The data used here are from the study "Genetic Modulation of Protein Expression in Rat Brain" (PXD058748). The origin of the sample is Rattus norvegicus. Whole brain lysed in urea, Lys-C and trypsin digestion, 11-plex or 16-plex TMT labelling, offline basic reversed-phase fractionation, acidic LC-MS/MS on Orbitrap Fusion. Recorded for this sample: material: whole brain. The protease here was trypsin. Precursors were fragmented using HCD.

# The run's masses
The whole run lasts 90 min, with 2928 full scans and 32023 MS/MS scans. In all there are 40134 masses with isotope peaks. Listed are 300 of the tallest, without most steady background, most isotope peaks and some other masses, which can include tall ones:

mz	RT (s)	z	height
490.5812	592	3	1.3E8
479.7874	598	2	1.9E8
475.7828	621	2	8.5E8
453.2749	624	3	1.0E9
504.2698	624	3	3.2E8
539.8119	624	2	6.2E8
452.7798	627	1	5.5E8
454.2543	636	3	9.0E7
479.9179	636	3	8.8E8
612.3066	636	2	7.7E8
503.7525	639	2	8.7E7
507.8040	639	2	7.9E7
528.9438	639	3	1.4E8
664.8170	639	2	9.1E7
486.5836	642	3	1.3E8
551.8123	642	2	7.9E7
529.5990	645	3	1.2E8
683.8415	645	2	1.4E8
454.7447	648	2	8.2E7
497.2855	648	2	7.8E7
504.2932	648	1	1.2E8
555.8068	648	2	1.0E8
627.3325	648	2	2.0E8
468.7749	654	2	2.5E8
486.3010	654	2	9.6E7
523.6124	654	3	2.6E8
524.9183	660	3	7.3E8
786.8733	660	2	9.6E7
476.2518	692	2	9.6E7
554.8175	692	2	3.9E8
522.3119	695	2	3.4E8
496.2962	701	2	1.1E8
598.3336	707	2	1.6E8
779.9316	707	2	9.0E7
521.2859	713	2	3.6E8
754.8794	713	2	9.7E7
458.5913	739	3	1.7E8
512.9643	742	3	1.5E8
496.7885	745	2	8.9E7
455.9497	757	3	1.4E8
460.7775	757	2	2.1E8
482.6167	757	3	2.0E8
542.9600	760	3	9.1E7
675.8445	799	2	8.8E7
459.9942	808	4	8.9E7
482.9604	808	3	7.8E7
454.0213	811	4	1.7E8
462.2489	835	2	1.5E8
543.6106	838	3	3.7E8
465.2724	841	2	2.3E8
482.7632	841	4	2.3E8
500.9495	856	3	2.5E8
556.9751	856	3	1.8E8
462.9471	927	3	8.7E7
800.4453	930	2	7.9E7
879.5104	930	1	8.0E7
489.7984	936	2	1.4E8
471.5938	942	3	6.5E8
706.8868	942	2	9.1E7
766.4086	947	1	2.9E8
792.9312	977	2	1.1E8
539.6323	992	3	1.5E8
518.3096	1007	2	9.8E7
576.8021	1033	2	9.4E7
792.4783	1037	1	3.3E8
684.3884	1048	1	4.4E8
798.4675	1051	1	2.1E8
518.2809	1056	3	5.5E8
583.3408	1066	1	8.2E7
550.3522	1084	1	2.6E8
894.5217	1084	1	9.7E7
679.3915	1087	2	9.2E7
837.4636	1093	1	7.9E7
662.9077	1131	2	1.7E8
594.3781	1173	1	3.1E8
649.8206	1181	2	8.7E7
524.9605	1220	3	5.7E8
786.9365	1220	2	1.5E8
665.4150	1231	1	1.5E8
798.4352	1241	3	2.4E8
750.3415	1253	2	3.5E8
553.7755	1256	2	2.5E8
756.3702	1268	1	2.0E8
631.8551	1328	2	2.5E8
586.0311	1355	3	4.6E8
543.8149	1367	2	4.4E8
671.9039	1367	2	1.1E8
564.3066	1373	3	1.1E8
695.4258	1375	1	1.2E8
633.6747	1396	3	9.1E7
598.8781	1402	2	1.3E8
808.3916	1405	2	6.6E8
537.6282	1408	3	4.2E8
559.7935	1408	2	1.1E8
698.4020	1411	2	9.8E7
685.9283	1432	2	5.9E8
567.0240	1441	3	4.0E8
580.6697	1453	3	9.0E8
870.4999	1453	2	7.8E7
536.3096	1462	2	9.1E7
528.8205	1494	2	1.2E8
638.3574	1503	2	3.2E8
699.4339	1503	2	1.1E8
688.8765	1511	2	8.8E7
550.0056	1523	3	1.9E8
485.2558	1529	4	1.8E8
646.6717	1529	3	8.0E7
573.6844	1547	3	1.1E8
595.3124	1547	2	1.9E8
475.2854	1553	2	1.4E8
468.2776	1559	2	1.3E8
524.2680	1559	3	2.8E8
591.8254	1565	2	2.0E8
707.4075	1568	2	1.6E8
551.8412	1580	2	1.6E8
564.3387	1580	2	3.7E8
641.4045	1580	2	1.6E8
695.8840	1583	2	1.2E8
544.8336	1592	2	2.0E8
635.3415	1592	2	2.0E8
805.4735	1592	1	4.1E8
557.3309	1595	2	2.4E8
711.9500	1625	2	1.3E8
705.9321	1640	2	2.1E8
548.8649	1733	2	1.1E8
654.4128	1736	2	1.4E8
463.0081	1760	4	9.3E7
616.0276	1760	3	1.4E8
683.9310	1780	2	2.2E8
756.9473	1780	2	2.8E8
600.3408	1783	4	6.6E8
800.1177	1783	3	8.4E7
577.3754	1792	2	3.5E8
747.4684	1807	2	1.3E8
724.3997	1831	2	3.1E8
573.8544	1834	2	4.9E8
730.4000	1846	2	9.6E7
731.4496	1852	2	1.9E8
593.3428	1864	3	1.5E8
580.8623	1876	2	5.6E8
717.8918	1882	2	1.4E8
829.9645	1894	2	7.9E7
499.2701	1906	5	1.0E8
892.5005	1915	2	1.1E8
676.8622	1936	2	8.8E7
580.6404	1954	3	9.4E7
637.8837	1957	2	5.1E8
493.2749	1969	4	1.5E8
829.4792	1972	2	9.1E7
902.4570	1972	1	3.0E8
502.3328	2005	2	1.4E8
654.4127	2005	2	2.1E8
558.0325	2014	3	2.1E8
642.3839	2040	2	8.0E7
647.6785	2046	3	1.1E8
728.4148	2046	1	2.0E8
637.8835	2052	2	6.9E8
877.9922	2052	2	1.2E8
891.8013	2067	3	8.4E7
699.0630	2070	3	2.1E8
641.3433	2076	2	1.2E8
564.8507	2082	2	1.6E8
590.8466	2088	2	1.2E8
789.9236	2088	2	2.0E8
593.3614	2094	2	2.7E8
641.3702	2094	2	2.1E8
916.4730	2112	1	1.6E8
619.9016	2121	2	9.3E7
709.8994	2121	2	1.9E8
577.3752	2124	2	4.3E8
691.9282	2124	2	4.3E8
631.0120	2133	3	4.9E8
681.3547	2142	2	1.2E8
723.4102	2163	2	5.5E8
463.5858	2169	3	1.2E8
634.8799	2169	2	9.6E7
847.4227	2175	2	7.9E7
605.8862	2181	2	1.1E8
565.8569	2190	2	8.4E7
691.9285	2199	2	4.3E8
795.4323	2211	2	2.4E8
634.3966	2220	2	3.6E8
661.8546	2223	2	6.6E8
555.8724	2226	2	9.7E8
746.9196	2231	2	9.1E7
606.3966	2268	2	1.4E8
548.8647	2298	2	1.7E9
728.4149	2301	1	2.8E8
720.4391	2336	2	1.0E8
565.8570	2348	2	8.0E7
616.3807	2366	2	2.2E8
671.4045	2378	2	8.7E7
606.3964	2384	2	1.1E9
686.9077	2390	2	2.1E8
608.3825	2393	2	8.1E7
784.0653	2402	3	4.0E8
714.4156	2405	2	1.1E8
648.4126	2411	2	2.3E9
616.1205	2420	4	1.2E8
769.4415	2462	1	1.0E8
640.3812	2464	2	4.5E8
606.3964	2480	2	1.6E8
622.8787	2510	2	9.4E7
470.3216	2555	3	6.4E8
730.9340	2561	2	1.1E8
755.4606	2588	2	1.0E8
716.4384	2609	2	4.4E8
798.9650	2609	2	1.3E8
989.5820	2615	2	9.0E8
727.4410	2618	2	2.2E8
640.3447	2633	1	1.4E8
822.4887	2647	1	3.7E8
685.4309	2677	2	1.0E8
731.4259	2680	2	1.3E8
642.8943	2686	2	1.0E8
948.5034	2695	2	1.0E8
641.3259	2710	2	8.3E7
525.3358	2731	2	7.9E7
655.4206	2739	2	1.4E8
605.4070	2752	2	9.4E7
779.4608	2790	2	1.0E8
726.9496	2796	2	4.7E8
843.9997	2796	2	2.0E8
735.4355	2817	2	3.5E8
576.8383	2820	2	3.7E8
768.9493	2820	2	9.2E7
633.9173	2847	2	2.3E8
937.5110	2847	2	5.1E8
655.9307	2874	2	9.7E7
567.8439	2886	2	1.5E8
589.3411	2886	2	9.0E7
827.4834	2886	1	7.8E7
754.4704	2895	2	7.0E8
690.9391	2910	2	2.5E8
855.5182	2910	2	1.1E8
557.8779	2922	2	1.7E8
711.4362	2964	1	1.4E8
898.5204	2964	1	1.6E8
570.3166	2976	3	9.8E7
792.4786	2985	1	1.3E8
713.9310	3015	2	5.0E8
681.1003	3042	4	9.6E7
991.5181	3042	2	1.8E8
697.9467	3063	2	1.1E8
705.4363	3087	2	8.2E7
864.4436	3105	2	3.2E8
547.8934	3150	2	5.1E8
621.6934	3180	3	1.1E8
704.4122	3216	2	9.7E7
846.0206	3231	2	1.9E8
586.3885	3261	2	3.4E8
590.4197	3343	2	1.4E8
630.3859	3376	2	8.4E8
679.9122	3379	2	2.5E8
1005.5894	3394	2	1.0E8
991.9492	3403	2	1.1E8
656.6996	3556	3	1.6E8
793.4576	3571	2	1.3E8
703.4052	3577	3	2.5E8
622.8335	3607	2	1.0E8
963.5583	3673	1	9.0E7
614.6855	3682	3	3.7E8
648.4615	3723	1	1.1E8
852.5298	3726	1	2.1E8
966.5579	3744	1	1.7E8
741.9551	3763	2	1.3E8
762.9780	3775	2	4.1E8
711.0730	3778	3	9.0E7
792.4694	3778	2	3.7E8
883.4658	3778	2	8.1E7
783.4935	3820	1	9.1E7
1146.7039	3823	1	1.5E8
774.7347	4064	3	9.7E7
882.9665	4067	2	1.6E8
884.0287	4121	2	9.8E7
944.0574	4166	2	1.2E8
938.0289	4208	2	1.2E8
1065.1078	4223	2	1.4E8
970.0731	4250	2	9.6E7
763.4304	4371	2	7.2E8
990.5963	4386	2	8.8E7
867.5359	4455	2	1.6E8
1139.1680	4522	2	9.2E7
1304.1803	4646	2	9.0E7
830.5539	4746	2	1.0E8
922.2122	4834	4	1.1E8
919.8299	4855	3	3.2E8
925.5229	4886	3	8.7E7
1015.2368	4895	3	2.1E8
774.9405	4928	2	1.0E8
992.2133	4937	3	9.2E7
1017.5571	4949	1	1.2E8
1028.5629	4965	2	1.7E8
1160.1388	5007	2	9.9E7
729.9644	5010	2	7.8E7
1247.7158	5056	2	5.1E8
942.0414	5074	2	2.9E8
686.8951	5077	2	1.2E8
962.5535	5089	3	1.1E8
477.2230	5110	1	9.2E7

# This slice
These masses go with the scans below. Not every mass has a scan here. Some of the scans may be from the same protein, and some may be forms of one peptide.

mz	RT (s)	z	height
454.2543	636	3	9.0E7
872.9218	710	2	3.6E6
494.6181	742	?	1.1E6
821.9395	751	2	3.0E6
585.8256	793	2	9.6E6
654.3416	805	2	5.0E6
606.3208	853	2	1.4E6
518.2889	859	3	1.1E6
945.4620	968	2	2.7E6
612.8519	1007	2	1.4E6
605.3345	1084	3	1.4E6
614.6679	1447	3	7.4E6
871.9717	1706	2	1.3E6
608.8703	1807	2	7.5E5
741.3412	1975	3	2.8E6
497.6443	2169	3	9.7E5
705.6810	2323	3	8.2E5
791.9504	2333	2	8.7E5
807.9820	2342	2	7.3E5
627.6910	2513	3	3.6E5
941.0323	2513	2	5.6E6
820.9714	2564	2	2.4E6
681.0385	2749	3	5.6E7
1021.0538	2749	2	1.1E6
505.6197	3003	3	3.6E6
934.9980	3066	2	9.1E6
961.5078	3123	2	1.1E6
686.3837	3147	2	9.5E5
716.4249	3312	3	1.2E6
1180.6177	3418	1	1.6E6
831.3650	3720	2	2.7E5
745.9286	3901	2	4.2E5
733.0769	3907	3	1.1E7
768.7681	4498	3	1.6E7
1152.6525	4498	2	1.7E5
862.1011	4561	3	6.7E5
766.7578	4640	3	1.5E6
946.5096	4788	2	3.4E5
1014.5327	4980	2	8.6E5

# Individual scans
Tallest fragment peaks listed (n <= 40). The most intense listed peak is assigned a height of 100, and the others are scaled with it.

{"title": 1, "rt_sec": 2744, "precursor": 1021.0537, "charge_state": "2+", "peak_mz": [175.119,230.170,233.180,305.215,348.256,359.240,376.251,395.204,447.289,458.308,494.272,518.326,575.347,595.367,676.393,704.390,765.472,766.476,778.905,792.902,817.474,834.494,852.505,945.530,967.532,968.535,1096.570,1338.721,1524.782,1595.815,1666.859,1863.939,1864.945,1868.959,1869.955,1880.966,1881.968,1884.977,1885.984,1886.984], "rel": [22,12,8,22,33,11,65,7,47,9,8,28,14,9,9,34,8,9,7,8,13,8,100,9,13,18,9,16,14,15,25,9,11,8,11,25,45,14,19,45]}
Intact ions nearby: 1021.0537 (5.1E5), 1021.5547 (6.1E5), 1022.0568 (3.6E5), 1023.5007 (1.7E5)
Match: [+304.2071]-AAAGELQEDSGLHVLAR, near certain, 99%
Source protein: EF-hand domain-containing protein D2 (Efhd2, Q4FZY0)
Labelled peaks:
y1: 175.12
cleaved tag: 305.22
a1: 348.26
y3: 359.24
b1: 376.25
internal SGLH: 395.20
b2: 447.29
y4: 458.31
b3: 518.33
b4: 575.35
y5: 595.37
a5: 676.39
b5: 704.39
y7: 765.47
b6: 817.47
y8-H2O: 834.49
y8: 852.51
b7: 945.53
y9: 967.53
y10: 1096.57

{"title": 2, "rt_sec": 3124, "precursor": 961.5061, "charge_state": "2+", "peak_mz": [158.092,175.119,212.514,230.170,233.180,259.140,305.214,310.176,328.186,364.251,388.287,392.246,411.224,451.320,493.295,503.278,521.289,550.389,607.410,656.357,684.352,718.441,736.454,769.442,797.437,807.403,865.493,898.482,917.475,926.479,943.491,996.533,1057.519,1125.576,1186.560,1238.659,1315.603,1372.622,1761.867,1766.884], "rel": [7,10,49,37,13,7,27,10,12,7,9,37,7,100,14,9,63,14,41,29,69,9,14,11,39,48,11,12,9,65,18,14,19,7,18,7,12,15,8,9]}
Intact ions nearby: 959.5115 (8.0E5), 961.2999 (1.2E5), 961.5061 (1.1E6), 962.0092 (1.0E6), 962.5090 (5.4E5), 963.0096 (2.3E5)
Match: [+304.2071]-SEYLEMEEGVK[+304.2071], near certain, 99%
Source protein: Potassium voltage-gated channel subfamily A member 4 (Kcna4, P15385)
Labelled peaks:
cleaved tag: 305.21
a1: 364.25
b1: 392.25
y1: 451.32
a2: 493.30
b2-H2O: 503.28
b2: 521.29
y2: 550.39
y3: 607.41
a3: 656.36
b3: 684.35
y4-H2O: 718.44
y4: 736.45
a4: 769.44
b4: 797.44
y5: 865.49
a5: 898.48
b5: 926.48
y6: 996.53
b6: 1057.52
y7: 1125.58
b7: 1186.56
y8: 1238.66
b8: 1315.60
b9: 1372.62

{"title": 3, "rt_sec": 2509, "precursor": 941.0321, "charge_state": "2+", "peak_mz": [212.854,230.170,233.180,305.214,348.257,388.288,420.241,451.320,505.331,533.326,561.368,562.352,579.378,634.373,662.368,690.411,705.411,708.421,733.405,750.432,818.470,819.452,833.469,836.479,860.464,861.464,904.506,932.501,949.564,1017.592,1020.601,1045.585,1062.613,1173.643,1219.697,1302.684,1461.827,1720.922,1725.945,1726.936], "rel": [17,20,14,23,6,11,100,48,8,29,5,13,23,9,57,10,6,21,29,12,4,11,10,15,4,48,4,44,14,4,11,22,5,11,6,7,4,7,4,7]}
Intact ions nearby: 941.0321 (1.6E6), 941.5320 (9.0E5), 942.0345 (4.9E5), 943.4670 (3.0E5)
Match: [+304.2071]-DIEAQALQEQK[+304.2071], near certain, 99%
Source protein: Ankyrin 1 (Ank1, A0A8I5ZJ94)
Labelled peaks:
cleaved tag: 305.21
b1: 420.24
y1: 451.32
a2: 505.33
b2: 533.33
y2-H2O: 561.37
y2-NH3: 562.35
y2: 579.38
a3: 634.37
b3: 662.37
y3-H2O: 690.41
a4: 705.41
y3: 708.42
b4: 733.41
y4-H2O: 818.47
y4-NH3: 819.45
a5: 833.47
y4: 836.48
b5: 861.46
a6: 904.51
b6: 932.50
y5: 949.56
a7: 1017.59
y6: 1020.60
b7: 1045.59
b8: 1173.64
y8: 1219.70
b9: 1302.68
y10: 1461.83

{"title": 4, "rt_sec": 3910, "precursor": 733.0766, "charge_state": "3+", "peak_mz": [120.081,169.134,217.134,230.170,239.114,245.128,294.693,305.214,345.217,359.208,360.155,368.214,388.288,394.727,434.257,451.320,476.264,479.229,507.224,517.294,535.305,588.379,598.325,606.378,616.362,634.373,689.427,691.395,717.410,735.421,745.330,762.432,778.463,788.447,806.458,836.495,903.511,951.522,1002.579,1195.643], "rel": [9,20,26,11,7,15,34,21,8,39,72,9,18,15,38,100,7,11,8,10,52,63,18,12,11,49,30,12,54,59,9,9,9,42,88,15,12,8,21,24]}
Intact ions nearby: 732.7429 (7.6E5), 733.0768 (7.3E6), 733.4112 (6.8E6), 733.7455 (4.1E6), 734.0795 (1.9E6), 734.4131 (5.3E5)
Match: [+304.2071]-ETVTAPVPFDFTHK[+304.2071], near certain, 99%
Source protein: Elongation factor G, mitochondrial (Gfm1, Q07803)
Labelled peaks:
immonium F: 120.08
internal PF-CO: 217.13
internal TH: 239.11
internal PF: 245.13
y2++: 294.69
cleaved tag: 305.21
y3++: 345.22
internal PFD: 360.16
b1: 434.26
y1: 451.32
y5++: 476.26
internal PFDF: 507.22
b2-H2O: 517.29
b2: 535.31
y2: 588.38
y7++: 598.33
a3: 606.38
b3-H2O: 616.36
b3: 634.37
y3: 689.43
b4-H2O: 717.41
b4: 735.42
internal PFDFTH: 745.33
a5: 778.46
b5-H2O: 788.45
b5: 806.46
y4: 836.50
b6: 903.51
y5: 951.52
b7: 1002.58
y7: 1195.64

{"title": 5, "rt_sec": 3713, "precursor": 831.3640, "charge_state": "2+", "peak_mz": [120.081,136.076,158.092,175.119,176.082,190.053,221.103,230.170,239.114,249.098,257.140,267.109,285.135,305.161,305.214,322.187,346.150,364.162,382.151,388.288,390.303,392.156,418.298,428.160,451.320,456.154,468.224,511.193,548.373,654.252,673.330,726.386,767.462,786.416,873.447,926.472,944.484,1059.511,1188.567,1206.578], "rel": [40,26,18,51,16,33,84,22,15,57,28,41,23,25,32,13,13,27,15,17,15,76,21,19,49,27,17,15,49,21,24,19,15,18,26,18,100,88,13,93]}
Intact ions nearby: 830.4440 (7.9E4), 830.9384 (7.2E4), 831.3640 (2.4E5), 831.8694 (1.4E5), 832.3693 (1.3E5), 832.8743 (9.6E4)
Match: [+42.0106]-M[+15.9949]EHFDASLSTYFR, near certain, 99%
Source protein: Very long chain fatty acid elongase 5 (Elovl5, Q920L7)
Labelled peaks:
immonium F: 120.08
immonium Y: 136.08
y1-NH3: 158.09
y1: 175.12
b1: 190.05
internal EH-CO: 239.11
internal EH-H2O: 249.10
internal HF-CO: 257.14
internal EH: 267.11
internal HF: 285.14
y2-NH3: 305.16
y2: 322.19
b3-CH4SO: 392.16
a3: 428.16
b3: 456.15
y3-NH3: 468.22
b5-CH4SO: 654.25
y5: 673.33
y6: 786.42
y7: 873.45
y8-H2O: 926.47
y8: 944.48
y9: 1059.51
y10-H2O: 1188.57
y10: 1206.58

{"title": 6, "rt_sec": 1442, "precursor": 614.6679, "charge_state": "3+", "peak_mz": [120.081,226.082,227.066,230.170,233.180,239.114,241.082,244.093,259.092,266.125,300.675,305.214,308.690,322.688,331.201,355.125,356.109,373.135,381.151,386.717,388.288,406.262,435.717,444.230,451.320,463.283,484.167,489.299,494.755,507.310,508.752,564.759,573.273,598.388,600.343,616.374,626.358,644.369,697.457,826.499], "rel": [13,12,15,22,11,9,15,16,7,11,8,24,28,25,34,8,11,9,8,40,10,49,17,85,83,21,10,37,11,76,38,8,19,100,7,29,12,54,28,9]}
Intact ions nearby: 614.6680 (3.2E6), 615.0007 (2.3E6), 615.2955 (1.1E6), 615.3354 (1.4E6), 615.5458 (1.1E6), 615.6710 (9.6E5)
Match: [+304.2071]-TTHQDEEVFK[+304.2071], near certain, 99%
Source protein: Ubiquitin conjugation factor E4 (Ube4b, A0A8I6GAW9)
Labelled peaks:
immonium F: 120.08
internal TH: 239.11
internal EE-H2O: 241.08
internal QD: 244.09
internal EE: 259.09
internal HQ: 266.13
cleaved tag: 305.21
b3++: 322.69
internal QDE-H2O: 355.13
internal QDE: 373.14
internal HQD: 381.15
b4++: 386.72
b1: 406.26
b5-NH3++: 435.72
b5++: 444.23
y1: 451.32
b2-H2O: 489.30
b2: 507.31
b6++: 508.75
b7-NH3++: 564.76
b7++: 573.27
y2: 598.39
a3: 616.37
b3-H2O: 626.36
b3: 644.37
y3: 697.46
y4: 826.50

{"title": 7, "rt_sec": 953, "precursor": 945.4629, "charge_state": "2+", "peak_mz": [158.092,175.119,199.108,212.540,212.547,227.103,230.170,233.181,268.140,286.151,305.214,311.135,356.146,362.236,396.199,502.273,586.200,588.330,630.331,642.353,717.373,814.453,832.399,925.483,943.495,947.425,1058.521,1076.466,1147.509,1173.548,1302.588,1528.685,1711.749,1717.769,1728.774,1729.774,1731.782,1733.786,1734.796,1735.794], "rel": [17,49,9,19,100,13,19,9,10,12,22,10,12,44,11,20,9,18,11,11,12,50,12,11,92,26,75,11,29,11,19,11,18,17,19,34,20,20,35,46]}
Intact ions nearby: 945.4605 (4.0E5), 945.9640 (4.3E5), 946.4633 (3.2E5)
Match: [+304.2071]-GPEEDDEAIQAQQR, near certain, 99%
Source protein: Evolutionarily conserved signaling intermediate in Toll pathway, mitochondrial (Ecsit, Q5XIC2)
Labelled peaks:
y1-NH3: 158.09
y1: 175.12
internal PE-CO: 199.11
internal PE: 227.10
y2-NH3: 286.15
cleaved tag: 305.21
internal PEE: 356.15
b1: 362.24
y4: 502.27
internal PEEDD: 586.20
b3: 588.33
y5: 630.33
b4: 717.37
y7: 814.45
b5: 832.40
y8-H2O: 925.48
y8: 943.50
b6: 947.43
y9: 1058.52
b7: 1076.47
b8: 1147.51
y10: 1173.55
y11: 1302.59
y13: 1528.69

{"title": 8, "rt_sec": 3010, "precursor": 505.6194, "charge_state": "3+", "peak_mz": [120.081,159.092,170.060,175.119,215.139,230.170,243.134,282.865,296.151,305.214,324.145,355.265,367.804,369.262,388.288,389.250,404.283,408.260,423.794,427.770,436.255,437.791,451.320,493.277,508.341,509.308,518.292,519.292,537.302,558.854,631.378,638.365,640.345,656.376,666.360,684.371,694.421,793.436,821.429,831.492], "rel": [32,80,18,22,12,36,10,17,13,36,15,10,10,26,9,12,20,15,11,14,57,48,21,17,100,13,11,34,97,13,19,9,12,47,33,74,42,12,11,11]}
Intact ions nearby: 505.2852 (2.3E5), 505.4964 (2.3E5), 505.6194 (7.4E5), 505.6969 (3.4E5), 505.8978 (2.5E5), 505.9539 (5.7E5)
Match: [+304.2071]-MTFHWGK[+304.2071], near certain, 98%
Source protein: Receptor-type tyrosine-protein phosphatase zeta (Ptprz1, Q62656)
Labelled peaks:
immonium F: 120.08
immonium W: 159.09
internal HW-CO: 296.15
cleaved tag: 305.21
internal HW: 324.15
a1: 408.26
b1: 436.26
y1: 451.32
y2: 508.34
a2: 509.31
b2-H2O: 519.29
b2: 537.30
a3: 656.38
b3-H2O: 666.36
b3: 684.37
y3: 694.42
a4: 793.44
b4: 821.43

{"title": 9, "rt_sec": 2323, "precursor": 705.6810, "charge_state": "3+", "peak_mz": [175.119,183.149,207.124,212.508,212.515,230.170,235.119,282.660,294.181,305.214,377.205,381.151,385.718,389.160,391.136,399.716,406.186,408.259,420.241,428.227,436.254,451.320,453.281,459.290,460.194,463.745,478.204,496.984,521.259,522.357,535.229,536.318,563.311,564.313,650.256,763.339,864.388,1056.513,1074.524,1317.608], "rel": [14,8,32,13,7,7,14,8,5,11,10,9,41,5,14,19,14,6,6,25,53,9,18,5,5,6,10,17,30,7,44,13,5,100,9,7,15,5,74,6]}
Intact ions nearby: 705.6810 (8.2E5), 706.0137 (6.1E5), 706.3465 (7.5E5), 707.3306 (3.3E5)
Match: [+304.2071]-MQPHGADPLTLDEC[+57.0215]AR, near certain, 99%
Source protein: Tuftelin-interacting protein 11 (Tfip11, Q5U2Y6)
Labelled peaks:
y1: 175.12
internal PH-CO: 207.12
internal PH: 235.12
cleaved tag: 305.21
internal HGAD: 381.15
y3-NH3: 389.16
b4++: 399.72
y3: 406.19
a1: 408.26
b5++: 428.23
b1: 436.25
b6++: 463.75
internal PHGAD: 478.20
b7++: 521.26
y4: 535.23
a2: 536.32
b2: 564.31
y5: 650.26
y6: 763.34
y7: 864.39
y9-H2O: 1056.51
y9: 1074.52
y12: 1317.61

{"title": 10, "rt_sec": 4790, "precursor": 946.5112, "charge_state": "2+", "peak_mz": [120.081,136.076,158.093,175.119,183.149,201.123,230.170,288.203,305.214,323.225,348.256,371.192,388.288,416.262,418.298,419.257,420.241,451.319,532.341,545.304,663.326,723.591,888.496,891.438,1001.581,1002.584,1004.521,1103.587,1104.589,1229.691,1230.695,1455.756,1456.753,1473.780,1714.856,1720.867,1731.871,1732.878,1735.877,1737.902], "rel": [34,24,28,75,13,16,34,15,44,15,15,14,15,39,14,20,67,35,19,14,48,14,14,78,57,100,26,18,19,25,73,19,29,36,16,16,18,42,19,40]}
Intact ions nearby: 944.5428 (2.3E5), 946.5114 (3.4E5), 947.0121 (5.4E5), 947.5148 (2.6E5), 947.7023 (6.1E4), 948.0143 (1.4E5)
Match: [+304.2071]-DQDLDIVMIEQLR, near certain, 99%
Source protein: Leucine rich repeats and calponin homology domain containing 1 (Lrch1, F7FCE7)
Labelled peaks:
y1-NH3: 158.09
y1: 175.12
y2: 288.20
cleaved tag: 305.21
internal IEQ: 371.19
y3: 416.26
b1: 420.24
y4: 545.30
b3: 663.33
y7: 888.50
b5: 891.44
y8: 1001.58
b6: 1004.52
b7: 1103.59
b7 13C: 1104.59
y10: 1229.69
y12-NH3: 1455.76
y12-NH3 13C: 1456.75

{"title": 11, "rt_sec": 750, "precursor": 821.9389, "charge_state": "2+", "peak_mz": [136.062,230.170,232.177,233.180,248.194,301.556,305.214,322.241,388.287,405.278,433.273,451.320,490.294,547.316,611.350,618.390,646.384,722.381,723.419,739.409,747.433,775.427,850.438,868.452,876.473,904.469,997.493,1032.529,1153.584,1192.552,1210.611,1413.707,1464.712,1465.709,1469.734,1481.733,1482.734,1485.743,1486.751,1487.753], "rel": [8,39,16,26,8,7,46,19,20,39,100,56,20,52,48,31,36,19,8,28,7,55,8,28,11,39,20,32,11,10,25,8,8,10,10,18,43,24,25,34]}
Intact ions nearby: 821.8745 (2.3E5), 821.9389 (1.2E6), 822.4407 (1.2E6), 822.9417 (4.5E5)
Match: [+304.2071]-QGGVEEQC[+57.0215]K[+304.2071], near certain, 99%
Source protein: Dedicator of cytokinesis 9 (Dock9, F1LSM8)
Labelled peaks:
cleaved tag: 305.21
a1: 405.28
b1: 433.27
y1: 451.32
b2: 490.29
b3: 547.32
y2: 611.35
a4: 618.39
b4: 646.38
y3-NH3: 722.38
y3: 739.41
a5: 747.43
b5: 775.43
y4-H2O: 850.44
y4: 868.45
a6: 876.47
b6: 904.47
y5: 997.49
b7: 1032.53
y7: 1153.58
b8: 1192.55
y8: 1210.61

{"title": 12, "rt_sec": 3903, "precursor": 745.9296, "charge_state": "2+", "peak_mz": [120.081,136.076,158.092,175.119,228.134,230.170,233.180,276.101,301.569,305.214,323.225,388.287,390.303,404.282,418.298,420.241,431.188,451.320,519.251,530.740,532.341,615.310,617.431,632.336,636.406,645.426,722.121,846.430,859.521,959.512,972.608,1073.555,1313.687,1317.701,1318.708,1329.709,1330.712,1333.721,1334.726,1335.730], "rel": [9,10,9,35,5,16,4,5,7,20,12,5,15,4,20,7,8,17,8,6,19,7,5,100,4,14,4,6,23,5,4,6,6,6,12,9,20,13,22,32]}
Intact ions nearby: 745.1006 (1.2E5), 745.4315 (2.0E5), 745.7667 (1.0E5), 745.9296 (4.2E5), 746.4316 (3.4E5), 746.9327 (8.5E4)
Match: [+304.2071]-LNLVDLAGSER, toss-up, 50%; else [+304.2071]-INLVDLAGSER, toss-up, 50%
These differ only by I and L, which have the same mass.
Source protein: Kinesin-like protein (Kif3b, A0ABK0LAF7) (or a close relative)
Labelled peaks, assuming the first:
y1-NH3: 158.09
y1: 175.12
internal NL: 228.13
cleaved tag: 305.21
a1: 390.30
b1: 418.30
y4-NH3: 431.19
y5: 519.25
b2: 532.34
y6-NH3: 615.31
a3: 617.43
y6: 632.34
b3: 645.43
y8: 846.43
b5: 859.52
y9: 959.51
b6: 972.61
y10: 1073.56

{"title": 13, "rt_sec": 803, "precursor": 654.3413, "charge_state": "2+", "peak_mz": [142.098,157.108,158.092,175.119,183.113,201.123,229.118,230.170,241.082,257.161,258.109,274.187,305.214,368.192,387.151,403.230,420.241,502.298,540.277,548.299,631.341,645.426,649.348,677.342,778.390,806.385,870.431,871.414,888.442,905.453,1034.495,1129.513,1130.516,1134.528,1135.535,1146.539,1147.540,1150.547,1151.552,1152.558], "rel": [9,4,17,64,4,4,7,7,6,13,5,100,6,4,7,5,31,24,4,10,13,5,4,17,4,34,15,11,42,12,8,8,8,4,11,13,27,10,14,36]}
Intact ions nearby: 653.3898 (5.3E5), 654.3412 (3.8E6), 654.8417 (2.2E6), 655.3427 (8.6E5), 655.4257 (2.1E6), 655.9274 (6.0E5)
Match: [+304.2071]-DQEEVEVR, near certain, 99%
Source protein: RCG45278, isoform CRA_a (Jcad, A6K9F8)
Labelled peaks:
y1-H2O: 157.11
y1-NH3: 158.09
y1: 175.12
internal EV-CO: 201.12
internal EV: 229.12
y2-NH3: 257.16
internal QE: 258.11
y2: 274.19
cleaved tag: 305.21
internal QEE: 387.15
y3: 403.23
b1: 420.24
y4: 502.30
b2: 548.30
y5: 631.34
a3: 649.35
b3: 677.34
a4: 778.39
b4: 806.39
y7-H2O: 870.43
y7-NH3: 871.41
y7: 888.44
b5: 905.45
b6: 1034.50

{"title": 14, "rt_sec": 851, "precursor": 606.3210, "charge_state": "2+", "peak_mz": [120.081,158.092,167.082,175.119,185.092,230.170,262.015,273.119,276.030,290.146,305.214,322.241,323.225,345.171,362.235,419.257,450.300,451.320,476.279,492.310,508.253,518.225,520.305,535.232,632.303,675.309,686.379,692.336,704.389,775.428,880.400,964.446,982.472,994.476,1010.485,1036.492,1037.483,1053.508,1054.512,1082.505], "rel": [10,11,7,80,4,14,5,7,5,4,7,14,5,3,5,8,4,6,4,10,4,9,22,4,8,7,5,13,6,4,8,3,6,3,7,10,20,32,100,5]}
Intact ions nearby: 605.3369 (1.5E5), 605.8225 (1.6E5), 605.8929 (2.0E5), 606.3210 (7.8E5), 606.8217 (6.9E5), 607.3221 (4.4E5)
Match: [+304.2071]-GGTPSAFDR, near certain, 99%
Source protein: ATP-dependent 6-phosphofructokinase, muscle type (Pfkm, P47858) (or a close relative)
Labelled peaks:
immonium F: 120.08
y1-NH3: 158.09
y1: 175.12
y2-NH3: 273.12
y2: 290.15
cleaved tag: 305.21
b1: 362.24
b2: 419.26
a3: 492.31
y4: 508.25
internal PSAFD: 518.23
b3: 520.31
y6-NH3: 675.31
b5-H2O: 686.38
y6: 692.34
b5: 704.39
b6: 775.43

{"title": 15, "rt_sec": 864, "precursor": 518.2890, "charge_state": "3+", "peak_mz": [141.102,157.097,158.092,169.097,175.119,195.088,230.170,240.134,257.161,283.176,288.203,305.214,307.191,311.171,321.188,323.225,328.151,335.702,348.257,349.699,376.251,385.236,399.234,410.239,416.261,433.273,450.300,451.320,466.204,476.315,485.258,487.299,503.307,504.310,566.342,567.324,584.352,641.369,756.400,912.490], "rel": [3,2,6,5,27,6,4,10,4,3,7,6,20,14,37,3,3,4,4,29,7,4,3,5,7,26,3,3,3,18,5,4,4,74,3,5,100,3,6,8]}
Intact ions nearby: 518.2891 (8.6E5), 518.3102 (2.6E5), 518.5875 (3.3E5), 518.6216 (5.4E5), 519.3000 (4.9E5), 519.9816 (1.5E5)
Match: [+304.2071]-AGAHGVGDPAAAVR, near certain, 99%
Source protein: Similar to CLIP-170-related protein (Predicted) (Clip3, A6J9W1)
Labelled peaks:
internal PA-CO: 141.10
internal GV: 157.10
y1-NH3: 158.09
internal PA: 169.10
y1: 175.12
internal HG: 195.09
internal PAA: 240.13
y2-NH3: 257.16
cleaved tag: 305.21
internal PAAA: 311.17
b4++: 321.19
a1: 348.26
b5++: 349.70
b1: 376.25
b6++: 399.23
internal PAAAV: 410.24
y4: 416.26
b2: 433.27
a3: 476.32
b8++: 485.26
y5: 487.30
b3: 504.31
y6-NH3: 567.32
y6: 584.35
b4: 641.37
y8: 756.40
y10: 912.49

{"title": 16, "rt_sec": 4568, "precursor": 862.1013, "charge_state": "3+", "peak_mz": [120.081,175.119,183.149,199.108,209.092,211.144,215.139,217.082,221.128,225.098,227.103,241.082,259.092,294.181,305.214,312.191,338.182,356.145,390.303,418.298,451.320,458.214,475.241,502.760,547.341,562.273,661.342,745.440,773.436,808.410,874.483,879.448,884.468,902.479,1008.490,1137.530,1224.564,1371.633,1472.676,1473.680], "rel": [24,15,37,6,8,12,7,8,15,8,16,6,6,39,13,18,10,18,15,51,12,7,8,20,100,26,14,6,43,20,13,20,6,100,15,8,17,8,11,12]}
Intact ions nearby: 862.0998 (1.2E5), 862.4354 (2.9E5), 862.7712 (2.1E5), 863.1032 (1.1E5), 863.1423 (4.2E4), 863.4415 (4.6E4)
Match: [+304.2071]-IEPEEPITFSEEAFVSHYR, near certain, 99%
Source protein: DENN domain containing 1A (Dennd1a, A0ABK0LPF5)
Labelled peaks:
immonium F: 120.08
y1: 175.12
internal PI-CO: 183.15
internal EP-CO: 199.11
internal EP-H2O: 209.09
internal PI: 211.14
internal IT: 215.14
internal SE: 217.08
internal SH: 225.10
internal EP: 227.10
internal EE-H2O: 241.08
internal EE: 259.09
internal PIT-H2O: 294.18
cleaved tag: 305.21
internal PIT: 312.19
y2: 338.18
internal EPE: 356.15
a1: 390.30
b1: 418.30
y3-NH3: 458.21
y3: 475.24
b2: 547.34
y4: 562.27
y5: 661.34
a4: 745.44
b4: 773.44
y6: 808.41
a5: 874.48
y7: 879.45
b5-H2O: 884.47
b5: 902.48
y8: 1008.49
y9: 1137.53
y10: 1224.56
y11: 1371.63
y12: 1472.68
y12 13C: 1473.68

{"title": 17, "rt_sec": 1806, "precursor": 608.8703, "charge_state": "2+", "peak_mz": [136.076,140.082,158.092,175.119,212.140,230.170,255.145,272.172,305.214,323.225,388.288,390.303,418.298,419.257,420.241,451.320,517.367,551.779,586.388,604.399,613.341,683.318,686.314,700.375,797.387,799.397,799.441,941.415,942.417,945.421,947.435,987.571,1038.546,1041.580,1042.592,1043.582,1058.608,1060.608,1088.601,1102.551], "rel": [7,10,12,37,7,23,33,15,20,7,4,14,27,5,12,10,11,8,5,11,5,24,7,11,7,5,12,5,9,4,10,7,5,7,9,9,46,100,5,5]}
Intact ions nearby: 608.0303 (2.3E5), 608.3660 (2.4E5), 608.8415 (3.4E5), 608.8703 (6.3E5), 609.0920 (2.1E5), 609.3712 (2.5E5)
Match: [+304.2071]-LVSVGGQPR, near certain, 99%
Source protein: Nicotinate phosphoribosyltransferase (Naprt, Q6XQN1)
Labelled peaks:
y1-NH3: 158.09
y1: 175.12
y2-NH3: 255.15
y2: 272.17
cleaved tag: 305.21
a1: 390.30
b1: 418.30
b2: 517.37
b3-H2O: 586.39
b3: 604.40
y6: 613.34
y7: 700.38
y8: 799.44

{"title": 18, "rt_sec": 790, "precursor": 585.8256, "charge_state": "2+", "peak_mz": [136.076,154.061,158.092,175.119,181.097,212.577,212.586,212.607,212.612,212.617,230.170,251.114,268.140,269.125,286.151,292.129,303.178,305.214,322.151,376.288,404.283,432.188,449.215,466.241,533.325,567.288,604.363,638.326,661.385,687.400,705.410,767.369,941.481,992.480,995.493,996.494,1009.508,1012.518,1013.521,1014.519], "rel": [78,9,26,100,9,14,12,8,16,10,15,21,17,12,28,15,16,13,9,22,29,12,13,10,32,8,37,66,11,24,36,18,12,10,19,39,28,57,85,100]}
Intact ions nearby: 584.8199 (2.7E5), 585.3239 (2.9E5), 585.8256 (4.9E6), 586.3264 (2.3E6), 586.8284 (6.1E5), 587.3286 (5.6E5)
Match: [+304.2071]-VEATYQR, near certain, 99%
Source protein: UMP-CMP kinase 2, mitochondrial (Cmpk2, D3ZC63)
Labelled peaks:
immonium Y: 136.08
y1-NH3: 158.09
y1: 175.12
y2-NH3: 286.15
internal YQ: 292.13
y2: 303.18
cleaved tag: 305.21
a1: 376.29
b1: 404.28
y3-NH3: 449.22
y3: 466.24
b2: 533.33
y4: 567.29
b3: 604.36
y5: 638.33
b4-H2O: 687.40
b4: 705.41
y6: 767.37

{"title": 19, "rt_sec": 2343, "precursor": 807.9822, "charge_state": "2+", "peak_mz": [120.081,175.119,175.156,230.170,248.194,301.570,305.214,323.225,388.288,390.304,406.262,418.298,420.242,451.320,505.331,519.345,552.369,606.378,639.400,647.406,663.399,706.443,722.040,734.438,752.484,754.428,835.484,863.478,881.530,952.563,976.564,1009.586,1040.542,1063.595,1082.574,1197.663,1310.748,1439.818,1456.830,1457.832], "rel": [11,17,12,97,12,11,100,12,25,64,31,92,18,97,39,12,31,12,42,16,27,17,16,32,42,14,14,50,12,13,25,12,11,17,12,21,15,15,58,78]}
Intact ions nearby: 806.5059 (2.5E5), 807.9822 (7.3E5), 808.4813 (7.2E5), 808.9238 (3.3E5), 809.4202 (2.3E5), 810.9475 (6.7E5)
Match: [+304.2071]-ISTGAELSTK[+304.2071], near certain, 99%
Source protein: MAP7 domain-containing protein 1 (Map7d1, A0A8I5ZM56)
Labelled peaks:
cleaved tag: 305.21
a1: 390.30
b1: 418.30
y1: 451.32
b2: 505.33
y2: 552.37
b3: 606.38
y3: 639.40
b4: 663.40
a5: 706.44
b5: 734.44
y4: 752.48
a6: 835.48
b6: 863.48
y5: 881.53
y6: 952.56
b7: 976.56
y7: 1009.59
b8: 1063.60
y9: 1197.66

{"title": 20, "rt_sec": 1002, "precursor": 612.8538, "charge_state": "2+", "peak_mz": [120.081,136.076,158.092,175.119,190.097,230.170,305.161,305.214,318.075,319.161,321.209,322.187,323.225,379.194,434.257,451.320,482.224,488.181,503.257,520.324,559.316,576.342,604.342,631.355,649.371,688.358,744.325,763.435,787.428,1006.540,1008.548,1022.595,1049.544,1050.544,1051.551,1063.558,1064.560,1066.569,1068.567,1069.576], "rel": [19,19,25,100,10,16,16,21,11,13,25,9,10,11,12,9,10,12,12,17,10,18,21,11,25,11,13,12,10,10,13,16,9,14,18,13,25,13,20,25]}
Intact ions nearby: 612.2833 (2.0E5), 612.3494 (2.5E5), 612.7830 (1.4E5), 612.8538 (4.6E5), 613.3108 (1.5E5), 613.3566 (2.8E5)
Match: [+304.2071]-RDEVVFR, near certain, 98%
Source protein: Histone deacetylase 11 (Hdac11, A0ABK0KYX2)
Labelled peaks:
immonium F: 120.08
y1-NH3: 158.09
y1: 175.12
y2-NH3: 305.16
cleaved tag: 305.21
y2: 322.19
y4: 520.32
b2-NH3: 559.32
b2: 576.34
precursor-NH3++: 604.34
y5-H2O: 631.36
y5: 649.37
b3-NH3: 688.36
b4-NH3: 787.43

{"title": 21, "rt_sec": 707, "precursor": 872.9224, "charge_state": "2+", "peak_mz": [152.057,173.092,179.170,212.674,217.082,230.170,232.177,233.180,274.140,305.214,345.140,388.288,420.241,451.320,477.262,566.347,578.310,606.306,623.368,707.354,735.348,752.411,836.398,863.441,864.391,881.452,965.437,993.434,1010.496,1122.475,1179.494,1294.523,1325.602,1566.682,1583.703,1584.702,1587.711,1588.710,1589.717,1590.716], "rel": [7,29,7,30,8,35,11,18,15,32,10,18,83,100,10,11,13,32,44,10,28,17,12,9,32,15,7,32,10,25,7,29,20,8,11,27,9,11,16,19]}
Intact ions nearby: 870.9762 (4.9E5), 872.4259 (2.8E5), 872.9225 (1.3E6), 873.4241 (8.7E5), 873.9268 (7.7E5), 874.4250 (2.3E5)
Match: [+304.2071]-DGEEEEEGDK[+304.2071], near certain, 99%
Source protein: Enhancer trap locus 4 (Etl4, A0A8I6GEH8)
Labelled peaks:
cleaved tag: 305.21
b1: 420.24
y1: 451.32
b2: 477.26
y2: 566.35
a3: 578.31
b3: 606.31
y3: 623.37
a4: 707.35
b4: 735.35
y4: 752.41
a5: 836.40
y5-H2O: 863.44
b5: 864.39
y5: 881.45
a6: 965.44
b6: 993.43
y6: 1010.50
b7: 1122.48
b8: 1179.49
b9: 1294.52
y9: 1325.60

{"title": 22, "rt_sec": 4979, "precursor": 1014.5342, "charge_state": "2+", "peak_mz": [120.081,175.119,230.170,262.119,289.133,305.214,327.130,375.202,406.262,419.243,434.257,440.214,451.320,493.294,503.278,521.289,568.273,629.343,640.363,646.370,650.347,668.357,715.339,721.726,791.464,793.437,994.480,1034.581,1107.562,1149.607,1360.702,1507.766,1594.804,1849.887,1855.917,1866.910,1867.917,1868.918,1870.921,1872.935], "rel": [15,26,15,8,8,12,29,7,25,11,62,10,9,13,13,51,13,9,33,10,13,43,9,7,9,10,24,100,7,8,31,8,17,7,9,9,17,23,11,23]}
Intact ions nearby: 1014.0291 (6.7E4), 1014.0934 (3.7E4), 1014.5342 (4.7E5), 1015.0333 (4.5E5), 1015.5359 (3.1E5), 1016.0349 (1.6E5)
Match: [+304.2071]-ESFPNDLQFNILMR, near certain, 99%
Source protein: CLIP-associating protein 2 (Clasp2, Q99JD4)
Labelled peaks:
immonium F: 120.08
y1: 175.12
internal FN: 262.12
y2-NH3: 289.13
cleaved tag: 305.21
internal PND: 327.13
internal FNI: 375.20
a1: 406.26
y3: 419.24
b1: 434.26
internal PNDL: 440.21
a2: 493.29
b2-H2O: 503.28
b2: 521.29
internal PNDLQ: 568.27
y5-NH3: 629.34
a3: 640.36
y5: 646.37
b3-H2O: 650.35
b3: 668.36
internal PNDLQF: 715.34
y6: 793.44
b6: 994.48
y8: 1034.58
b7: 1107.56
y9: 1149.61
y11: 1360.70
y12: 1507.77
y13: 1594.80

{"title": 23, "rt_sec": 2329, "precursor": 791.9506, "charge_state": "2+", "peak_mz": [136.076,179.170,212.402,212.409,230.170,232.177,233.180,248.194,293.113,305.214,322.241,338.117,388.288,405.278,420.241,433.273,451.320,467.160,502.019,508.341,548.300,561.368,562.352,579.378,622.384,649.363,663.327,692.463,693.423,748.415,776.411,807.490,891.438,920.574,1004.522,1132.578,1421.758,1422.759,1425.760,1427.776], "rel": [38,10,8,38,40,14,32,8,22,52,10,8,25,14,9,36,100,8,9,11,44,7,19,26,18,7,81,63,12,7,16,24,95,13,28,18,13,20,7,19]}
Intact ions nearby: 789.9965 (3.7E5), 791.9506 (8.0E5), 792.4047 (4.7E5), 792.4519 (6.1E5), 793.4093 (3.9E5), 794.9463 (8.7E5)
Match: [+304.2071]-QDDLDLQK[+304.2071], near certain, 99%
Source protein: Telomeric repeat-binding factor 2-interacting protein 1 (Terf2ip, Q5EAN7)
Labelled peaks:
cleaved tag: 305.21
a1: 405.28
b1: 433.27
y1: 451.32
b2: 548.30
y2-H2O: 561.37
y2-NH3: 562.35
y2: 579.38
b3: 663.33
y3: 692.46
a4: 748.42
b4: 776.41
y4: 807.49
b5: 891.44
y5: 920.57
b6: 1004.52
b7: 1132.58

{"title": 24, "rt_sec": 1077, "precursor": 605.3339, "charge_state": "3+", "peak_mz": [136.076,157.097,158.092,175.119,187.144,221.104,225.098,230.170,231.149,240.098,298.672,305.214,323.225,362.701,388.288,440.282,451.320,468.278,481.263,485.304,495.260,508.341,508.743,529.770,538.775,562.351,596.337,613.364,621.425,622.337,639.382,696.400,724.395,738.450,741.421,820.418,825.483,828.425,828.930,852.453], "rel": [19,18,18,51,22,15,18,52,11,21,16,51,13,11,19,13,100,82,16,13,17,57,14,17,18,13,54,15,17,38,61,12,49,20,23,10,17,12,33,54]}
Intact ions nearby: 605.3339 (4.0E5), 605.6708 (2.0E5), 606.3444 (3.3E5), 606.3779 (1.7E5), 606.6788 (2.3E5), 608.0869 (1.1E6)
Match: [+304.2071]-YQQQHSVMGK[+304.2071], near certain, 99%
Source protein: Peroxisomal biogenesis factor 19 (Pex19, Q9QYU1)
Labelled peaks:
immonium Y: 136.08
internal HS: 225.10
cleaved tag: 305.21
a1: 440.28
y1: 451.32
b1: 468.28
b5++: 495.26
y2: 508.34
b6-H2O++: 529.77
b6++: 538.78
b2: 596.34
y3: 639.38
a3: 696.40
b3: 724.40
y4: 738.45
y5: 825.48
b4: 852.45

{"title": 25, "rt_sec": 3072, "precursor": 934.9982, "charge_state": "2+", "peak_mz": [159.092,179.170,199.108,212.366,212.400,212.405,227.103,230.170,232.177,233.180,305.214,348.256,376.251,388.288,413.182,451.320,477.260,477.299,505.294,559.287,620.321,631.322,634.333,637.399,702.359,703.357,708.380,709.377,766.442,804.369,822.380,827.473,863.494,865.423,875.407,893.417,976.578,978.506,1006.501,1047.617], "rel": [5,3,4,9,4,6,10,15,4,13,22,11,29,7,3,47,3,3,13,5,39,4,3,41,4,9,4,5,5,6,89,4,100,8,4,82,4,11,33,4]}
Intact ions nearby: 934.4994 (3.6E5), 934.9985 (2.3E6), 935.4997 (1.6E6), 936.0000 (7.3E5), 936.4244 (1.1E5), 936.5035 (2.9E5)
Match: [+304.2071]-AEDSDAIPEWK[+304.2071], near certain, 99%
Source protein: Ankyrin 1 (Ank1, A0A8I5ZJ94)
Labelled peaks:
immonium W: 159.09
internal PE-CO: 199.11
internal PE: 227.10
cleaved tag: 305.21
a1: 348.26
b1: 376.25
internal PEW: 413.18
y1: 451.32
a2: 477.30
b2: 505.29
b3: 620.32
y2: 637.40
y3: 766.44
b5-H2O: 804.37
b5: 822.38
y4: 863.49
a6: 865.42
b6-H2O: 875.41
b6: 893.42
y5: 976.58
a7: 978.51
b7: 1006.50
y6: 1047.62

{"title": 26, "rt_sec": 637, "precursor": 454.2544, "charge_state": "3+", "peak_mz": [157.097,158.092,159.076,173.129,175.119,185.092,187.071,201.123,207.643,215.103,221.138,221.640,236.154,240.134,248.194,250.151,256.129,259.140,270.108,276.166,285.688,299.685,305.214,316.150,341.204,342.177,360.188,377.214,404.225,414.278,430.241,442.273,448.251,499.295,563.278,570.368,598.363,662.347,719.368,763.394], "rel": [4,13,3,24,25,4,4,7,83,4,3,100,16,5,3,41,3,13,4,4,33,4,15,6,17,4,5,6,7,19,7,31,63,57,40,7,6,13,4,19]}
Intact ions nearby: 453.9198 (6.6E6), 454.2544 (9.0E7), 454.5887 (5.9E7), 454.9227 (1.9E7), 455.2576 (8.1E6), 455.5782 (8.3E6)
Match: [+304.2071]-HGVTVDATTR, near certain, 99%
Source protein: Ankyrin 1 (Ank1, A0A8I5ZJ94)
Labelled peaks:
internal GV: 157.10
y1-NH3: 158.09
internal DA-CO: 159.08
internal VT-CO: 173.13
y1: 175.12
internal DA: 187.07
internal VT: 201.12
internal VD: 215.10
b1++: 221.64
b2++: 250.15
y2-NH3: 259.14
y2: 276.17
b3++: 299.69
cleaved tag: 305.21
internal TVD: 316.15
b4-H2O++: 341.20
y3-NH3: 360.19
y3: 377.21
a1: 414.28
y4-H2O: 430.24
b1: 442.27
y4: 448.25
b2: 499.30
y5: 563.28
a3: 570.37
b3: 598.36
y6: 662.35
y7: 763.39

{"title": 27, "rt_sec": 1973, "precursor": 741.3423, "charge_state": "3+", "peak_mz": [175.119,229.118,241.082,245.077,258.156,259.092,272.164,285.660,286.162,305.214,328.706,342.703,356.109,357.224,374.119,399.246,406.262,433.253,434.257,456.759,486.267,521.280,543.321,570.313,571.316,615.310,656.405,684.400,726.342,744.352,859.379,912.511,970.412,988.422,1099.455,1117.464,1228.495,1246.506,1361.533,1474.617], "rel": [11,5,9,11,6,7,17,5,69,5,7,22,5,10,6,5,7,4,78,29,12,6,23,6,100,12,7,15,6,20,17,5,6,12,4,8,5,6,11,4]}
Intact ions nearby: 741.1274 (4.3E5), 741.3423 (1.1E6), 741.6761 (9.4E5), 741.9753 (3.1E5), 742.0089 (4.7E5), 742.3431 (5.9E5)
Match: [+304.2071]-EHLLDEEEDEEEVM[+15.9949]R, near certain, 99%
Source protein: WD repeat-containing protein 7 (Wdr7, Q9ERH3)
Labelled peaks:
y1: 175.12
internal LD: 229.12
internal EE-H2O: 241.08
internal DE: 245.08
y2-CH4SO: 258.16
internal EE: 259.09
b2++: 286.16
cleaved tag: 305.21
b3++: 342.70
internal DEE-H2O: 356.11
y3-CH4SO: 357.22
internal DEE: 374.12
b4++: 399.25
a1: 406.26
b1: 434.26
b5++: 456.76
y4-CH4SO: 486.27
b6++: 521.28
a2: 543.32
b2: 571.32
y5-CH4SO: 615.31
a3: 656.41
b3: 684.40
y6-CH4SO: 744.35
y7-CH4SO: 859.38
b5: 912.51
y8-CH4SO: 988.42
y9-CH4SO: 1117.46
y10-CH4SO: 1246.51
y11-CH4SO: 1361.53
y12-CH4SO: 1474.62

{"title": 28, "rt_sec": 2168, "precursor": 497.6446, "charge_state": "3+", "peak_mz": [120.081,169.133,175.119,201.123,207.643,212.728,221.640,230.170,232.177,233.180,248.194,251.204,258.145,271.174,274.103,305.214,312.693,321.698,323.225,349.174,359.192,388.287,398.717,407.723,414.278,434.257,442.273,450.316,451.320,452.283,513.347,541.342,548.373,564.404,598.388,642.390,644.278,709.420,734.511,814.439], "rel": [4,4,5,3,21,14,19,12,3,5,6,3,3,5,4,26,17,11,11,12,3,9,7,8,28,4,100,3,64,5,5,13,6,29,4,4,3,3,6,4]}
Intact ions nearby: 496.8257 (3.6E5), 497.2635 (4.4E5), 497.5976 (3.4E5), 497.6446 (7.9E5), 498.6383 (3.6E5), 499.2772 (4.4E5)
Match: [+304.2071]-HVTDGLLK[+304.2071], near certain, 99%
Source protein: Enhancer trap locus 4 (Etl4, A0A8I6GEH8)
Labelled peaks:
internal VT: 201.12
b1++: 221.64
b2++: 271.17
internal TDG: 274.10
cleaved tag: 305.21
b3-H2O++: 312.69
b3++: 321.70
b5-H2O++: 398.72
b5++: 407.72
a1: 414.28
b1: 442.27
y1: 451.32
a2: 513.35
b2: 541.34
y2: 564.40
b3: 642.39
y4: 734.51
b5: 814.44

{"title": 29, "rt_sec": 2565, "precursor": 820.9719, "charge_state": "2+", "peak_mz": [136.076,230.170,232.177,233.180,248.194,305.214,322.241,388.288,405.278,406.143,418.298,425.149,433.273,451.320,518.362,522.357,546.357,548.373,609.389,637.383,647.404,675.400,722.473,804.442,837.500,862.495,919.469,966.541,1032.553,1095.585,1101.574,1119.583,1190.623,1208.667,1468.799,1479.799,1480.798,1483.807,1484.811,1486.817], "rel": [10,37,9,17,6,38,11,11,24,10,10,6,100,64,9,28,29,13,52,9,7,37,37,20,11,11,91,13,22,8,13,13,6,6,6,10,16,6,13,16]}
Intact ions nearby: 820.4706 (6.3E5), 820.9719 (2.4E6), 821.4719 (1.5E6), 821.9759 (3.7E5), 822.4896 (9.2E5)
Match: [+304.2071]-QLEEDISAK[+304.2071], near certain, 99%
Source protein: Isoform 2 of Tropomyosin alpha-1 chain (Tpm1, P04692-2) (or a close relative)
Labelled peaks:
cleaved tag: 305.21
a1: 405.28
b1: 433.27
y1: 451.32
a2: 518.36
y2: 522.36
b2: 546.36
y3: 609.39
a3: 647.40
b3: 675.40
y4: 722.47
b4: 804.44
y5: 837.50
b5: 919.47
y6: 966.54
b6: 1032.55
y7: 1095.59
b7-H2O: 1101.57
b7: 1119.58
b8: 1190.62
y8: 1208.67

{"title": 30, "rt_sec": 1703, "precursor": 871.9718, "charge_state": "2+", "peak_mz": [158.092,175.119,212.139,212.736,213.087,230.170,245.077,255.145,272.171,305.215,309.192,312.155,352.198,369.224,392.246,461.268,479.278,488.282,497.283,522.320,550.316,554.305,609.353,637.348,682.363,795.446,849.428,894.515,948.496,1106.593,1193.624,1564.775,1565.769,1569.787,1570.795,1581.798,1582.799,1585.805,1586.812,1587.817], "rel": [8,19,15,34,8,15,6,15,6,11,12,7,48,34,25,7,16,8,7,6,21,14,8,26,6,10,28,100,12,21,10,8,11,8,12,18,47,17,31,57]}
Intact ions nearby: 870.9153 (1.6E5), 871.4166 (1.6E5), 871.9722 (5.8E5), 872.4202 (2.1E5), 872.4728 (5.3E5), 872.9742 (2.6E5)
Match: [+304.2071]-SSASPDVLQGQPPR, near certain, 99%
Source protein: Ubiquitin-conjugating enzyme E2, J1 (Ube2j1, A0A8I6A9S4)
Labelled peaks:
y1-NH3: 158.09
y1: 175.12
internal PD: 213.09
y2-NH3: 255.15
y2: 272.17
cleaved tag: 305.22
internal PDV: 312.16
y3-NH3: 352.20
y3: 369.22
b1: 392.25
b2-H2O: 461.27
b2: 479.28
y4: 497.28
a3: 522.32
b3: 550.32
y5: 554.31
a4: 609.35
b4: 637.35
y6: 682.36
y7: 795.45
b6: 849.43
y8: 894.52
b7: 948.50
y10: 1106.59
y11: 1193.62

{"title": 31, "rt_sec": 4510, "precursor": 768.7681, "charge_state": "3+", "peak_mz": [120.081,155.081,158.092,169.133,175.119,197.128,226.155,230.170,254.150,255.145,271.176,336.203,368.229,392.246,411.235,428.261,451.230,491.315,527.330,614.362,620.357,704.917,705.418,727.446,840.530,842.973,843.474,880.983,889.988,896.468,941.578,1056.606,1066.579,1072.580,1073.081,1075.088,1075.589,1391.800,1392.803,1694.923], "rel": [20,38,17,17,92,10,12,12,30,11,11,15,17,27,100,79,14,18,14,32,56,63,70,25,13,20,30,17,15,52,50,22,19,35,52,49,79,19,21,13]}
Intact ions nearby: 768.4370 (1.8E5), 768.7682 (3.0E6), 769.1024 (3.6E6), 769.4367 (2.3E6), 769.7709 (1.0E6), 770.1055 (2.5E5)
Match: [+304.2071]-SVEFEPVRDTLLSVPGVR, near certain, 99%
Source protein: Probable proton-coupled zinc antiporter SLC30A3 (Slc30a3, Q6QIX3)
Labelled peaks:
immonium F: 120.08
internal PG: 155.08
y1-NH3: 158.09
internal PV-CO: 169.13
y1: 175.12
internal PV: 197.13
internal VPG: 254.15
b1: 392.25
y4-NH3: 411.24
y4: 428.26
b2: 491.32
y5: 527.33
y6: 614.36
b3: 620.36
y13++: 704.92
y13++ 13C: 705.42
y7: 727.45
y8: 840.53
y15++: 842.97
y15++ 13C: 843.47
b5: 896.47
y9: 941.58
y10: 1056.61
y13-NH3: 1391.80
y13-NH3 13C: 1392.80

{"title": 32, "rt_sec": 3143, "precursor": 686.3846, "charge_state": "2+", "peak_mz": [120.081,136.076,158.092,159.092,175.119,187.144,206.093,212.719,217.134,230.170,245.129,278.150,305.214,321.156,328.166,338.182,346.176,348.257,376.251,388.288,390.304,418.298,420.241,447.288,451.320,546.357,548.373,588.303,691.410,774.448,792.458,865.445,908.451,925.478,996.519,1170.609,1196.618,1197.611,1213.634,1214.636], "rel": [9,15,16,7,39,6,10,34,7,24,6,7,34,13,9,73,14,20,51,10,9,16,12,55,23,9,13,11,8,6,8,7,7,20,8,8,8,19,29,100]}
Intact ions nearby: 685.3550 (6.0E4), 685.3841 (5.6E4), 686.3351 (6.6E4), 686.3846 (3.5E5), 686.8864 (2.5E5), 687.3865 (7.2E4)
Match: [+304.2071]-AAPFTLEYR, near certain, 99%
Source protein: inorganic diphosphatase (Ppa1, Q499R7)
Labelled peaks:
immonium F: 120.08
immonium Y: 136.08
y1-NH3: 158.09
y1: 175.12
internal PF-CO: 217.13
internal PF: 245.13
cleaved tag: 305.21
y2-NH3: 321.16
internal PFT-H2O: 328.17
y2: 338.18
internal PFT: 346.18
a1: 348.26
b1: 376.25
b2: 447.29
internal PFTLE: 588.30
b4: 691.41
b5-H2O: 774.45
b5: 792.46
y7-NH3: 908.45
y7: 925.48
y8: 996.52

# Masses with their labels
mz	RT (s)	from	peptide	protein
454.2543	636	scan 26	[+304.2071]-HGVTVDATTR	Ank1
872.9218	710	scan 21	[+304.2071]-DGEEEEEGDK[+304.2071]	Etl4
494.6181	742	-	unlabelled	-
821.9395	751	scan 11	[+304.2071]-QGGVEEQC[+57.0215]K[+304.2071]	Dock9
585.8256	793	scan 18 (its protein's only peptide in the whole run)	[+304.2071]-VEATYQR	Cmpk2 (rests on one peptide)
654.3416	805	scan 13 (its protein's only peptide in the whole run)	[+304.2071]-DQEEVEVR	Jcad (rests on one peptide)
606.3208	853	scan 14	[+304.2071]-GGTPSAFDR	Pfkm (or a close relative)
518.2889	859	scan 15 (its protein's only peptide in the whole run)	[+304.2071]-AGAHGVGDPAAAVR	Clip3 (rests on one peptide)
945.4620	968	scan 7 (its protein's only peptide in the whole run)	[+304.2071]-GPEEDDEAIQAQQR	Ecsit (rests on one peptide)
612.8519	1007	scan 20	[+304.2071]-RDEVVFR	Hdac11
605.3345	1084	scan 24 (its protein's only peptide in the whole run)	[+304.2071]-YQQQHSVMGK[+304.2071]	Pex19 (rests on one peptide)
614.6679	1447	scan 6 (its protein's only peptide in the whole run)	[+304.2071]-TTHQDEEVFK[+304.2071]	Ube4b (rests on one peptide)
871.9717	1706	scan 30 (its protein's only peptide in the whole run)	[+304.2071]-SSASPDVLQGQPPR	Ube2j1 (rests on one peptide)
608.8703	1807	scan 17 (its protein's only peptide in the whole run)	[+304.2071]-LVSVGGQPR	Naprt (rests on one peptide)
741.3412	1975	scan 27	[+304.2071]-EHLLDEEEDEEEVM[+15.9949]R	Wdr7
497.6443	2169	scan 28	[+304.2071]-HVTDGLLK[+304.2071]	Etl4
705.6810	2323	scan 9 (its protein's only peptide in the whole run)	[+304.2071]-MQPHGADPLTLDEC[+57.0215]AR	Tfip11 (rests on one peptide)
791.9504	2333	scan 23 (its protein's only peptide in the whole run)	[+304.2071]-QDDLDLQK[+304.2071]	Terf2ip (rests on one peptide)
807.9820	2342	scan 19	[+304.2071]-ISTGAELSTK[+304.2071]	Map7d1
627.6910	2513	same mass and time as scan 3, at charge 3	[+304.2071]-DIEAQALQEQK[+304.2071]	Ank1
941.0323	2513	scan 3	[+304.2071]-DIEAQALQEQK[+304.2071]	Ank1
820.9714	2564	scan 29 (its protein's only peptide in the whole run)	[+304.2071]-QLEEDISAK[+304.2071]	Tpm1 (or a close relative) (rests on one peptide)
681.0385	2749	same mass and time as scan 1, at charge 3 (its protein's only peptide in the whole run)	[+304.2071]-AAAGELQEDSGLHVLAR	Efhd2 (rests on one peptide)
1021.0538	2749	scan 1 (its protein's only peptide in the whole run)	[+304.2071]-AAAGELQEDSGLHVLAR	Efhd2 (rests on one peptide)
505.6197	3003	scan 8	[+304.2071]-MTFHWGK[+304.2071]	Ptprz1
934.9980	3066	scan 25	[+304.2071]-AEDSDAIPEWK[+304.2071]	Ank1
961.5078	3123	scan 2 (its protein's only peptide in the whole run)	[+304.2071]-SEYLEMEEGVK[+304.2071]	Kcna4 (rests on one peptide)
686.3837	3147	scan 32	[+304.2071]-AAPFTLEYR	Ppa1
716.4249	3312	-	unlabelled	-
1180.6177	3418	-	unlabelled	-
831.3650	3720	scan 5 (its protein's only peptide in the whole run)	[+42.0106]-M[+15.9949]EHFDASLSTYFR	Elovl5 (rests on one peptide)
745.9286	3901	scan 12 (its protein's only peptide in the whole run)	[+304.2071]-LNLVDLAGSER (I or L uncertain)	Kif3b (or a close relative) (rests on one peptide)
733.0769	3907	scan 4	[+304.2071]-ETVTAPVPFDFTHK[+304.2071]	Gfm1
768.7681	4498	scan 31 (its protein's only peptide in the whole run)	[+304.2071]-SVEFEPVRDTLLSVPGVR	Slc30a3 (rests on one peptide)
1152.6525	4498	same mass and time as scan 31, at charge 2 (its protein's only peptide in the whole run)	[+304.2071]-SVEFEPVRDTLLSVPGVR	Slc30a3 (rests on one peptide)
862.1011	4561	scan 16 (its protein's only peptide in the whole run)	[+304.2071]-IEPEEPITFSEEAFVSHYR	Dennd1a (rests on one peptide)
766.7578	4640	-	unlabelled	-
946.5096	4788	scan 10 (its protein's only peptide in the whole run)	[+304.2071]-DQDLDIVMIEQLR	Lrch1 (rests on one peptide)
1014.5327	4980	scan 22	[+304.2071]-ESFPNDLQFNILMR	Clasp2

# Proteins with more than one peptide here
- Scans 3, 25 and 26: 3 peptides of Ankyrin 1 (Ank1, A0A8I5ZJ94). These scans cover residues 13-23, 723-732 and 1631-1641 of its 1908 residues.
- Scans 21 and 28: 2 peptides of Enhancer trap locus 4 (Etl4, A0A8I6GEH8). These scans cover residues 872-879 and 1176-1185 of its 1992 residues.